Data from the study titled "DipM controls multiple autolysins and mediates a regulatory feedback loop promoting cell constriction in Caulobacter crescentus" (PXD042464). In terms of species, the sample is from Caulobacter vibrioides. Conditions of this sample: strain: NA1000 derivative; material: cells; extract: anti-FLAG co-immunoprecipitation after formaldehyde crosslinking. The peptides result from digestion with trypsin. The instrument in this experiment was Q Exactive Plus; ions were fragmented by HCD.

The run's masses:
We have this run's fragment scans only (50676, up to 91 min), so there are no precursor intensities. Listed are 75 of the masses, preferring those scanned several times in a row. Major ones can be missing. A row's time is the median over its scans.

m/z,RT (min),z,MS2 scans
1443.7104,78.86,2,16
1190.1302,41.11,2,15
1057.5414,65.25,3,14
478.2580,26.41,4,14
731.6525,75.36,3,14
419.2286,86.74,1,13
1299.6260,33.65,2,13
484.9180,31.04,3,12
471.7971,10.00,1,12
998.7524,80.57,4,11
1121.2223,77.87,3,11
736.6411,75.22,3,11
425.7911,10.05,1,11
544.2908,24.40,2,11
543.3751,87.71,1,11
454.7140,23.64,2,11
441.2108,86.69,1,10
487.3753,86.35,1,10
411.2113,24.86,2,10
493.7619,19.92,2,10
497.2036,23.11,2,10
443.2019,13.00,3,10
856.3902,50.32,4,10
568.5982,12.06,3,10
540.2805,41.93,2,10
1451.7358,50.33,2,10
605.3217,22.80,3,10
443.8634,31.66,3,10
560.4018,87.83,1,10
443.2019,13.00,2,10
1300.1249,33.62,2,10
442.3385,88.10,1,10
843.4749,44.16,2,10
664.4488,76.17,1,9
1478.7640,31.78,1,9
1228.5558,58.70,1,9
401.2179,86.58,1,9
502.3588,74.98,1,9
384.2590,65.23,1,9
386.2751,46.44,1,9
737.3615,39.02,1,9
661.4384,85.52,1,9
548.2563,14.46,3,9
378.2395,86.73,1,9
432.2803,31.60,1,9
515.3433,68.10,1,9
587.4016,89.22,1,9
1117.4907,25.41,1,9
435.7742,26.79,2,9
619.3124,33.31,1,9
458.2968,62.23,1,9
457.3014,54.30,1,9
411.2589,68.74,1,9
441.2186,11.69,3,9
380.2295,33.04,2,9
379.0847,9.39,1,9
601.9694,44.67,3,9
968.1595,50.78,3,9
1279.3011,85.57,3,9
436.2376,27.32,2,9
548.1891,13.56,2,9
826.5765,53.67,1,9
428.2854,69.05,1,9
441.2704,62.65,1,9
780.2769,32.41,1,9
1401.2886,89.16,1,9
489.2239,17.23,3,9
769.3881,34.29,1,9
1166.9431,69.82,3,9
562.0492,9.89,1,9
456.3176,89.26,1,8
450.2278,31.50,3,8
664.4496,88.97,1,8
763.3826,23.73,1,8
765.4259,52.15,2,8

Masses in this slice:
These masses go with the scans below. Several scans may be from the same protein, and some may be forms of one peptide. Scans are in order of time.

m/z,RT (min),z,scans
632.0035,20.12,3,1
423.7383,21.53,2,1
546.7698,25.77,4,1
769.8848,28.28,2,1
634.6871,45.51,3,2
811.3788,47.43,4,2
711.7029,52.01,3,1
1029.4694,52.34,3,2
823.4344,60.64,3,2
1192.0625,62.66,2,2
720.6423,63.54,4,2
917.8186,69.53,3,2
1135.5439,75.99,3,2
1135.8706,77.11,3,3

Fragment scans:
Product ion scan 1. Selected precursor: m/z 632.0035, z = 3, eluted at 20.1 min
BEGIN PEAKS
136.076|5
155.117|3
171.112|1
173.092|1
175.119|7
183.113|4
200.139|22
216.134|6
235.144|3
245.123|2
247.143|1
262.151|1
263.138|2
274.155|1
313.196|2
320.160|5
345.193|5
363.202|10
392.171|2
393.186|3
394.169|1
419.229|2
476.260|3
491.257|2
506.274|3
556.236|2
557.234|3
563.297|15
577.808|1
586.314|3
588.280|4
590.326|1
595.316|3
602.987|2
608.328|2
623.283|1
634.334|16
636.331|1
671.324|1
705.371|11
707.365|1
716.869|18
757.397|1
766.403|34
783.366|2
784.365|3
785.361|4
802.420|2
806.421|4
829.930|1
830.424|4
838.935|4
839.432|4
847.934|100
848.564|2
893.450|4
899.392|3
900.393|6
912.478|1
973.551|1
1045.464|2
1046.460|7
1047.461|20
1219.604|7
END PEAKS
Assignments:
- y1, 175.119
- y2, 262.151
- y4, 506.274
- y5, 563.297
- y6, 634.334
- y7, 705.371
- y8, 806.421
- y9, 893.450
- y13, 1219.604
- y15^2, 716.869
- y16^2, 766.403
- y17^2, 847.934
- y18^3, 608.328
- b2, 200.139
- b3, 363.202
- b12^2, 595.316
- y2-NH3, 245.123
- y16-H2O^2, 757.397
- y17-H2O^2, 838.935
- b2-NH3, 183.113
- b3-H2O, 345.193
- b12-H2O^2, 586.314
- int GL, 171.112
- int TA, 173.092
- int YV-CO, 235.144
- int YV, 263.138
- int VGR, 313.196
- int YVG, 320.160
- int YVGR, 476.260
- imm(Y), 136.076
- y17-H2O^2 iso1, 839.432
Candidate: AKYVGRPASASTAAGLMSR (99%)
Source protein: 2-oxoglutarate dehydrogenase E1 component (sucA, A0A0H3C4B5)

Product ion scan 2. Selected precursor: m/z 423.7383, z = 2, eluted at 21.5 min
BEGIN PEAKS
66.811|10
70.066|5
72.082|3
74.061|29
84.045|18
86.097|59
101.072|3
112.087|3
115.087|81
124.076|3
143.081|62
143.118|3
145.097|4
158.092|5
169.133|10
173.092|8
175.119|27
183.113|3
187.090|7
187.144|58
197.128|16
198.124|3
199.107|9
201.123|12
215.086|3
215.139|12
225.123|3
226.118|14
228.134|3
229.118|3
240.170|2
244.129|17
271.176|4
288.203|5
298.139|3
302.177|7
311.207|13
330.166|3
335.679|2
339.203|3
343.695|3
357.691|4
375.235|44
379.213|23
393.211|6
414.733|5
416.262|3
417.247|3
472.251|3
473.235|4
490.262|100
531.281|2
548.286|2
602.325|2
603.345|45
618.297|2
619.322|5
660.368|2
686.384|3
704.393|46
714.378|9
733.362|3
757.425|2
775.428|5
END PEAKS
Assignments:
- y1, 175.119
- y2, 288.203
- y3, 375.235
- y4, 490.262
- y5, 603.345
- y5^2, 302.177
- y6, 704.393
- y7, 775.428
- b2, 143.081
- b3, 244.129
- y1-NH3, 158.092
- y2-NH3, 271.176
- y4-H2O, 472.251
- y4-NH3, 473.235
- y6-H2O, 686.384
- y6-H2O^2, 343.695
- y7-H2O, 757.425
- y7-H2O^2, 379.213
- b3-H2O, 226.118
- b4-H2O, 339.203
- a2, 115.087
- precursor-H2O^2, 414.733
- int AT-CO, 145.097
- int AT, 173.092
- int SL-H2O, 183.113
- int TL-CO, 187.144
- int TL-H2O, 197.128
- int SL, 201.123
- int TL, 215.139
- int LD, 229.118
- int TLD, 330.166
- imm(T), 74.061
- imm(L/I), 86.097
- imm(R-NH3), 112.087
Candidate: AATLDSLR (99%)
Source protein: 2-oxoglutarate dehydrogenase E1 component (sucA, A0A0H3C4B5)

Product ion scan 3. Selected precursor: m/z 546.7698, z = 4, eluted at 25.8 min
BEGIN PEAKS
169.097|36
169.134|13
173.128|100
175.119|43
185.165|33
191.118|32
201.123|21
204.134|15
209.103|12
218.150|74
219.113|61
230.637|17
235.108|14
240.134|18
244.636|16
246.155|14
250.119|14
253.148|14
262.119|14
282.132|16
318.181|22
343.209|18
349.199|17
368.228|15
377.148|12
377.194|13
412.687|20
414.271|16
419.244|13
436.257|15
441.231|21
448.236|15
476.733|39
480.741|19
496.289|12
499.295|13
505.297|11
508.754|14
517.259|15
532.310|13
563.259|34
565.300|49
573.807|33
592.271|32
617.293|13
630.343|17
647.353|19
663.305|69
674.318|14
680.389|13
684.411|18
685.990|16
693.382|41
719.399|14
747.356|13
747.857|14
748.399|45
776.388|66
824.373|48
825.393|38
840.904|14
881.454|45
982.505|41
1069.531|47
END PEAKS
Assignments:
- y2, 218.150
- y4, 436.257
- y5, 565.300
- y6, 693.382
- y8, 881.454
- y8^2, 441.231
- y9, 982.505
- y10, 1069.531
- y13^2, 747.356
- y19^3, 685.990
- b4, 368.228
- b5^2, 253.148
- b9^2, 476.733
- y2-NH3, 201.123
- b5-NH3^2, 244.636
- b7-NH3, 674.318
- int PAA, 240.134
- int DFN, 377.148
- int PAAH, 377.194
- int PAAHAD, 563.259
- y13^2 iso1, 747.857
Candidate: KPAAHADFNYSTGMKEFAAK (99%)
Source protein: Cytochrome c2 (CCNA_03030, A0A0H3CC26)

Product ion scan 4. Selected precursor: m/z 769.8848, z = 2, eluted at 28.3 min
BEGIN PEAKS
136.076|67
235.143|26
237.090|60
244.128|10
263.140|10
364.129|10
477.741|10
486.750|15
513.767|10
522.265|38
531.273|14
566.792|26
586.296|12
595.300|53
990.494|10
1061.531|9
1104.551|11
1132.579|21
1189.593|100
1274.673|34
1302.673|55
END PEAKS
Assignments:
- y2, 237.090
- b2, 263.140
- b10, 990.494
- b11, 1061.531
- b11^2, 531.273
- b12, 1132.579
- b12^2, 566.792
- b13, 1189.593
- b13^2, 595.300
- b14, 1302.673
- b10-H2O^2, 486.750
- b11-H2O^2, 522.265
- b13-H2O^2, 586.296
- a2, 235.143
- int TAA, 244.128
- imm(Y), 136.076
Candidate: YVGRPASASTAAGLMS (90%)
Source protein: 2-oxoglutarate dehydrogenase E1 component (sucA, A0A0H3C4B5)

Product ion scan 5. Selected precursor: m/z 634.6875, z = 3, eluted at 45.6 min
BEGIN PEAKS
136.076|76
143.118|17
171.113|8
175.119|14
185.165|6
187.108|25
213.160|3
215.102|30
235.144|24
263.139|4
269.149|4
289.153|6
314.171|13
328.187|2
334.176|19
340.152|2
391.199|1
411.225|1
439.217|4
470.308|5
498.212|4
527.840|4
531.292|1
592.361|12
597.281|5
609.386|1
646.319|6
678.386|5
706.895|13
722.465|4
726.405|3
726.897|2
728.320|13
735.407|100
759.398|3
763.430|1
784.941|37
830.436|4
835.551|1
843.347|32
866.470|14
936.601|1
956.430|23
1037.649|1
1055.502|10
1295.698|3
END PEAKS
Assignments:
- y1, 175.119
- y4, 470.308
- y9^2, 527.840
- y10^2, 592.361
- y12^2, 678.386
- y13^2, 706.895
- y14^2, 735.407
- y15^2, 784.941
- y16^2, 866.470
- b2, 171.113
- b3, 334.176
- y5-NH3, 609.386
- y6-NH3, 722.465
- y7-NH3, 835.551
- y8-NH3, 936.601
- y9-NH3, 1037.649
- y14-H2O^2, 726.405
- y14-NH3^2, 726.897
- a2, 143.118
- int YV-CO, 235.144
- int YV, 263.139
- imm(Y), 136.076
Candidate: GIYVGGGDETTLLRPVVR (99%)
Source protein: Stalk cross-band protein StpB (stpB, A0A0H3CAY8)
Looks chimeric with: DVVIDMVC(cam)YR, charge 2, m/z 635.30; its peaks: b2 215.102, b3 314.171, y3 498.212, y4 597.281, y5 728.320, y6 843.347, y7 956.430, y8 1055.502

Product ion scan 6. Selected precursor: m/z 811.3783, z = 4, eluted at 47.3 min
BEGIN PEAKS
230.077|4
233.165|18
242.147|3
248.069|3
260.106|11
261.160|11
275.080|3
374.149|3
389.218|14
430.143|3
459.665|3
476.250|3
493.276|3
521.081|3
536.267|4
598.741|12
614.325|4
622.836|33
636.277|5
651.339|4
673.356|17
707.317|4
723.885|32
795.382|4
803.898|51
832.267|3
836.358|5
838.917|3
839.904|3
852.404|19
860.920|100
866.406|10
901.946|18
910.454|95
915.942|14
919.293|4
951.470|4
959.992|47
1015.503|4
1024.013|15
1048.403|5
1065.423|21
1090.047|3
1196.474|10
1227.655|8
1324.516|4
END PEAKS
Assignments:
- y10^2, 622.836
- y11^2, 673.356
- y12^2, 723.885
- y13^2, 803.898
- y13^3, 536.267
- y14^2, 860.920
- y15^2, 910.454
- y16^2, 959.992
- y17^2, 1024.013
- b2, 261.160
- b3, 389.218
- b4, 476.250
- b5, 636.277
- b6, 707.317
- b7, 836.358
- b9, 1065.423
- b10, 1196.474
- b11, 1324.516
- y10-NH3^2, 614.325
- y13-NH3^2, 795.382
- y14-NH3^2, 852.404
- y15-NH3^2, 901.946
- y16-NH3^2, 951.470
- y17-NH3^2, 1015.503
- b9-NH3, 1048.403
- a2, 233.165
- int DN, 230.077
- int LQ, 242.147
- int SC(cam), 248.069
- int MQ, 260.106
- int NC(cam), 275.080
- int NMQ, 374.149
Candidate: FLQSC(cam)AEDNMQVVNC(cam)TTPANYFHALRR (99%)
Source protein: 2-oxoglutarate dehydrogenase E1 component (sucA, A0A0H3C4B5)

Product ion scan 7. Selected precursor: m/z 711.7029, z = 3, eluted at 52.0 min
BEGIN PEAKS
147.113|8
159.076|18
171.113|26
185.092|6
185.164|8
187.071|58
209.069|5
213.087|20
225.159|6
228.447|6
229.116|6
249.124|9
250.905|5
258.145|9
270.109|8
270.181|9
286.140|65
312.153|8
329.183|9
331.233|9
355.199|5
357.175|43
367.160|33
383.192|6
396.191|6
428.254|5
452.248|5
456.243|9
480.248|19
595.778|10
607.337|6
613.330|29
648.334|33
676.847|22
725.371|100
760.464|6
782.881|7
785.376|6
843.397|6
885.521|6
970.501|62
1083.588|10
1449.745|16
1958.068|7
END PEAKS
Assignments:
- y1, 147.113
- y3, 331.233
- y5, 607.337
- y8, 970.501
- y9, 1083.588
- y11^2, 648.334
- y12^2, 676.847
- y13, 1449.745
- y13^2, 725.371
- y14^2, 782.881
- b2, 187.071
- b3, 286.140
- b4, 357.175
- b5, 456.243
- a2, 159.076
- a3, 258.145
- a4, 329.183
- int VA, 171.113
- int DP-CO, 185.092
- int DP, 213.087
- int EV, 229.116
- int DPG, 270.109
- int VAV, 270.181
- int DPGP, 367.160
- int IDPG, 383.192
- int PGPDL, 480.248
Candidate: GEVAVIDPGPDLPEHFEALK (99%)
Source protein: Hydroxyacylglutathione hydrolase (CCNA_00971, A0A0H3C530)

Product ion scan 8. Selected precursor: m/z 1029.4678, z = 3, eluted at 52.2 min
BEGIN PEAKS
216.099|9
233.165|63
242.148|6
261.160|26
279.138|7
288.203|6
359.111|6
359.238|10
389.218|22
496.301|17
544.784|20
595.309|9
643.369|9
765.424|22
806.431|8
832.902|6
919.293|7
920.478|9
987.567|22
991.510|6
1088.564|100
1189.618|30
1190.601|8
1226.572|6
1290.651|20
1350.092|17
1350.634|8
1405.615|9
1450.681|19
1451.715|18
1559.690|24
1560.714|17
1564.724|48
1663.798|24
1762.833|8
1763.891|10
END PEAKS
Compared with scan 6, the neutral mass is about 156.10 Da lighter. The peaks in common include that scan's b2 and b3. Moved by the same mass, divided by the ion's charge: that scan's y10^2 to 544.784 (y9^2 here), y11^2 to 595.309 (y10^2 here).
Assignments:
- y2, 288.203
- y3, 359.238
- y4, 496.301
- y5, 643.369
- y6, 806.431
- y7, 920.478
- y8, 991.510
- y9, 1088.564
- y9^2, 544.784
- y10, 1189.618
- y10^2, 595.309
- y11, 1290.651
- y12, 1450.681
- y13, 1564.724
- y14, 1663.798
- b2, 261.160
- b3, 389.218
- a2, 233.165
- int QS, 216.099
- int LQ, 242.148
Candidate: FLQSC(cam)AEDNMQVVNC(cam)TTPANYFHALR (99%)
Source protein: 2-oxoglutarate dehydrogenase E1 component (sucA, A0A0H3C4B5)

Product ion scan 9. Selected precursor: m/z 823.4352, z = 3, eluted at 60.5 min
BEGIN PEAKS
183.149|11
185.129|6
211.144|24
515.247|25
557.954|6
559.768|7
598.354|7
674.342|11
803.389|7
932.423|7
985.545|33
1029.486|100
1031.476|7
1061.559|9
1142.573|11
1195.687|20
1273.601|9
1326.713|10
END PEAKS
Assignments:
- y6, 674.342
- y7, 803.389
- y8, 932.423
- y9, 1029.486
- y9^2, 515.247
- y10, 1142.573
- y11, 1273.601
- b2, 185.129
- b9, 985.545
- b11, 1195.687
- b11^2, 598.354
- b12, 1326.713
- int PI-CO, 183.149
- int PI, 211.144
Candidate: LAYPIRDGVPIMLPEEARELEG (90%)
Source protein: UPF0434 protein CCNA_00107 (CCNA_00107, B8GXJ8)

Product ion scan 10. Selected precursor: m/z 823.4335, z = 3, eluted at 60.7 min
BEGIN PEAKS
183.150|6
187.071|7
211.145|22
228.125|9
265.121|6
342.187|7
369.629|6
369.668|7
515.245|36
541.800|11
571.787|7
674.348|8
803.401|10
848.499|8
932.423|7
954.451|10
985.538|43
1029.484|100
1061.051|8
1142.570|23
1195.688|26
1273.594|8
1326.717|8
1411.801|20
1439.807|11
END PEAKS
Same precursor as scan 9 and at about the same time. The peaks in common include scan 9's b12, y6, y7, y8, y9, y9^2, y10 and y11.
Assignments:
- y6, 674.348
- y7, 803.401
- y8, 932.423
- y9, 1029.484
- y9^2, 515.245
- y10, 1142.570
- y10^2, 571.787
- y11, 1273.594
- y19^2, 1061.051
- b9, 985.538
- b10^2, 541.800
- b11, 1195.688
- b12, 1326.717
- b13, 1439.807
- y2-H2O, 187.071
- int PI-CO, 183.150
- int PI, 211.145
- int PIM, 342.187
Candidate: LAYPIRDGVPIMLPEEARELEG (90%)
Source protein: UPF0434 protein CCNA_00107 (CCNA_00107, B8GXJ8)

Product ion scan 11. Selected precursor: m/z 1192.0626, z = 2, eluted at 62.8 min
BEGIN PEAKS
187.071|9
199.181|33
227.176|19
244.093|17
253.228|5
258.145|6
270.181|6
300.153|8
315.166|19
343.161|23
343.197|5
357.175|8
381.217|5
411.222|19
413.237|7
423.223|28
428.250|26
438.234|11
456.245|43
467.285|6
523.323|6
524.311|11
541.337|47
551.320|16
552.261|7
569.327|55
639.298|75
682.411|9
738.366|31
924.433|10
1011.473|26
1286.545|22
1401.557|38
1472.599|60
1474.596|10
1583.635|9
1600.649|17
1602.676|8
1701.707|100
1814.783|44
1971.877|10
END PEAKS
Assignments:
- y3, 423.223
- y4, 552.261
- y5, 639.298
- y6, 738.366
- y7, 924.433
- y8, 1011.473
- y10, 1286.545
- y11, 1401.557
- y12, 1472.599
- y13, 1600.649
- y14, 1701.707
- y15, 1814.783
- b2, 227.176
- b4, 413.237
- b6, 569.327
- b7, 682.411
- y2-H2O, 258.145
- y13-NH3, 1583.635
- b6-H2O, 551.320
- a2, 199.181
- int GE, 187.071
- int GEG, 244.093
- int GVI, 270.181
- int IGE, 300.153
- int GEGV, 343.161
- int ITQ, 343.197
- int IGEG, 357.175
Candidate: LIGEGVITQADC(cam)DSWVSEFEK (99%)
Source protein: 2-oxoglutarate dehydrogenase E1 component (sucA, A0A0H3C4B5)

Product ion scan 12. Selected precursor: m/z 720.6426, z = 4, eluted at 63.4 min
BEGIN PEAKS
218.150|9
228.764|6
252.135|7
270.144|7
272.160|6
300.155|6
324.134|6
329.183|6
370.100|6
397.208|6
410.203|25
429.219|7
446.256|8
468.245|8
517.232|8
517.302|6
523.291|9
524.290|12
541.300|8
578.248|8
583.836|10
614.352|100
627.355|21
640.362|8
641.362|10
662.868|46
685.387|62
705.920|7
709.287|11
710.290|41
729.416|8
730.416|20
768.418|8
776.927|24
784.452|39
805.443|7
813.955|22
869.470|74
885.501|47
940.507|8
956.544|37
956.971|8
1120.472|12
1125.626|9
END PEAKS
Assignments:
- y2, 218.150
- y4, 446.256
- y5, 517.302
- y6, 614.352
- y7, 685.387
- y8, 784.452
- y9, 885.501
- y10, 956.544
- b10^2, 583.836
- b11^2, 627.355
- b12^2, 662.868
- b14^2, 776.927
- b15^2, 805.443
- b16^2, 869.470
- y3-H2O, 329.183
- b14-NH3^2, 768.418
- int VAT, 272.160
- int ALD, 300.155
- int PAVE, 397.208
- int PAVEA, 468.245
Candidate: KVATVRPDWLSALDGQWATVAPAVEAK (99%)
Source protein: 2-oxoglutarate dehydrogenase E1 component (sucA, A0A0H3C4B5)

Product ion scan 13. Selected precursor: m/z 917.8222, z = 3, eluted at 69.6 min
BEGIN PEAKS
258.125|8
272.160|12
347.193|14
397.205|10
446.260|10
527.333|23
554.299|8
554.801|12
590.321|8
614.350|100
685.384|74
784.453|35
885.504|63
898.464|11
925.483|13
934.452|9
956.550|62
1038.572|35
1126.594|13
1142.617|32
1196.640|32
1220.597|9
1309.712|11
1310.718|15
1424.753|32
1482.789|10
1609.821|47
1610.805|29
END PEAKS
Against scan 12, the neutral mass is about 128.10 Da lighter. Recurring here: scan 12's y4, y6, y7, y8, y9 and y10.
Assignments:
- y3, 347.193
- y4, 446.260
- y6, 614.350
- y7, 685.384
- y8, 784.453
- y9, 885.504
- y10, 956.550
- y11, 1142.617
- b3, 272.160
- b5, 527.333
- b8, 925.483
- b9, 1038.572
- b11, 1196.640
- b12, 1309.712
- b13, 1424.753
- b15, 1609.821
- b16^2, 898.464
- b10-H2O^2, 554.299
- b10-NH3^2, 554.801
- b11-NH3^2, 590.321
- int WA, 258.125
- int PAVE, 397.205
- b12 iso1, 1310.718
Candidate: VATVRPDWLSALDGQWATVAPAVEAK (99%)
Source protein: 2-oxoglutarate dehydrogenase E1 component (sucA, A0A0H3C4B5)

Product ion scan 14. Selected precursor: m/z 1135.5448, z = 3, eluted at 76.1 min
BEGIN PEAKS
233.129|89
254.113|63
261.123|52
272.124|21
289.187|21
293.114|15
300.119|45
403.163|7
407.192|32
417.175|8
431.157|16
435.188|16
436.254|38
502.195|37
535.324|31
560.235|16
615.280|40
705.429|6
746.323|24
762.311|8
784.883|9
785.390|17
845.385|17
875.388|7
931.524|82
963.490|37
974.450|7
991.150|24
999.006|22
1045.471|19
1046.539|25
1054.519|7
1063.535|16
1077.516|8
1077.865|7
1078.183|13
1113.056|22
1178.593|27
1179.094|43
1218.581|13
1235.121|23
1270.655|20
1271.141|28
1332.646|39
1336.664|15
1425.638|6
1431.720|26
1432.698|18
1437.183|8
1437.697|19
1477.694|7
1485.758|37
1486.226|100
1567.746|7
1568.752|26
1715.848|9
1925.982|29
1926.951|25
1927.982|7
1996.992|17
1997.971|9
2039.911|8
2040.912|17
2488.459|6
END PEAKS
Assignments:
- y3, 289.187
- y4, 436.254
- y5, 535.324
- y7, 705.429
- y9, 931.524
- y10, 1046.539
- y12, 1218.581
- y13, 1332.646
- y14, 1431.720
- y15, 1568.752
- y15^2, 784.883
- y16, 1715.848
- y18, 1925.982
- y18^2, 963.490
- y19, 1996.992
- y19^2, 999.006
- y20^2, 1063.535
- y21^2, 1113.056
- y22^2, 1178.593
- y23^2, 1235.121
- y24^2, 1270.655
- y27^2, 1437.183
- y30^3, 1077.516
- b3, 272.124
- b4, 435.188
- y20-H2O^2, 1054.519
- b3-H2O, 254.113
- b4-H2O, 417.175
- a4, 407.192
- int PY-CO, 233.129
- int PY, 261.123
- int PSD, 300.119
- int PSDM, 431.157
- int PSDMA, 502.195
- int PYPSD, 560.235
- int PSDMAL, 615.280
- y15^2 iso1, 785.390
- y22^2 iso1, 1179.094
- y27^2 iso1, 1437.697
Candidate: SSPYPSDMALMVEAPIFHVNGDDPEAVVFAAK (99%)
Source protein: 2-oxoglutarate dehydrogenase E1 component (sucA, A0A0H3C4B5)

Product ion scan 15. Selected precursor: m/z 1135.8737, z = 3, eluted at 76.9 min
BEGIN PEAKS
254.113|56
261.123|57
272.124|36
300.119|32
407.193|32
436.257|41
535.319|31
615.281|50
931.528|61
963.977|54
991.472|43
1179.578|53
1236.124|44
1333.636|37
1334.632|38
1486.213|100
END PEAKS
Compared with scan 14, this peptide measures about 0.99 Da heavier. Shared peaks include that scan's b3, y4, y5 and y9. Moved by the same mass, divided by the ion's charge: scan 14's y13 to 1333.636, y18^2 to 963.977.
Assignments:
- y4, 436.257
- y5, 535.319
- y9, 931.528
- y13, 1333.636
- y18^2, 963.977
- y28^2, 1486.213
- b3, 272.124
- b3-H2O, 254.113
- int PY, 261.123
- int PSD, 300.119
- int PSDMAL, 615.281
- y13 iso1, 1334.632
Candidate: SSPYPSDMALMVEAPIFHVN(deam)GDDPEAVVFAAK (55%)
Source protein: 2-oxoglutarate dehydrogenase E1 component (sucA, A0A0H3C4B5), if the peptide is right

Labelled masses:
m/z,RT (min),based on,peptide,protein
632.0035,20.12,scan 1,AKYVGRPASASTAAGLMSR,sucA
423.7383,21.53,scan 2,AATLDSLR,sucA
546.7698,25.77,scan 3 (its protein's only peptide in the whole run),KPAAHADFNYSTGMKEFAAK,Cytochrome c2 (A0A0H3CC26) (rests on one peptide)
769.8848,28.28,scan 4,YVGRPASASTAAGLMS,sucA
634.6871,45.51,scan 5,GIYVGGGDETTLLRPVVR,stpB
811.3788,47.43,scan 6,FLQSC(cam)AEDNMQVVNC(cam)TTPANYFHALRR,sucA
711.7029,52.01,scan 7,GEVAVIDPGPDLPEHFEALK,Hydroxyacylglutathione hydrolase (A0A0H3C530)
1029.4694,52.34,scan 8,FLQSC(cam)AEDNMQVVNC(cam)TTPANYFHALR,sucA
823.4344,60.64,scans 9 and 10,LAYPIRDGVPIMLPEEARELEG,CCNA_00107
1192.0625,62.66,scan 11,LIGEGVITQADC(cam)DSWVSEFEK,sucA
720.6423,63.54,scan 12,KVATVRPDWLSALDGQWATVAPAVEAK,sucA
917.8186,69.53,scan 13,VATVRPDWLSALDGQWATVAPAVEAK,sucA
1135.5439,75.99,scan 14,SSPYPSDMALMVEAPIFHVNGDDPEAVVFAAK,sucA
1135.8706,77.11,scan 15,SSPYPSDMALMVEAPIFHVN(deam)GDDPEAVVFAAK (uncertain),"sucA, if the peptide is right"

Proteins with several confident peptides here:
- Scans 1, 2, 4, 6, 8, 11, 12, 13 and 14: 9 peptides of 2-oxoglutarate dehydrogenase E1 component (sucA, A0A0H3C4B5). These scans cover residues 71-97, 116-123, 443-474, 530-550, 779-805 and 955-973 of its 987 residues. Scan 15 may belong here too.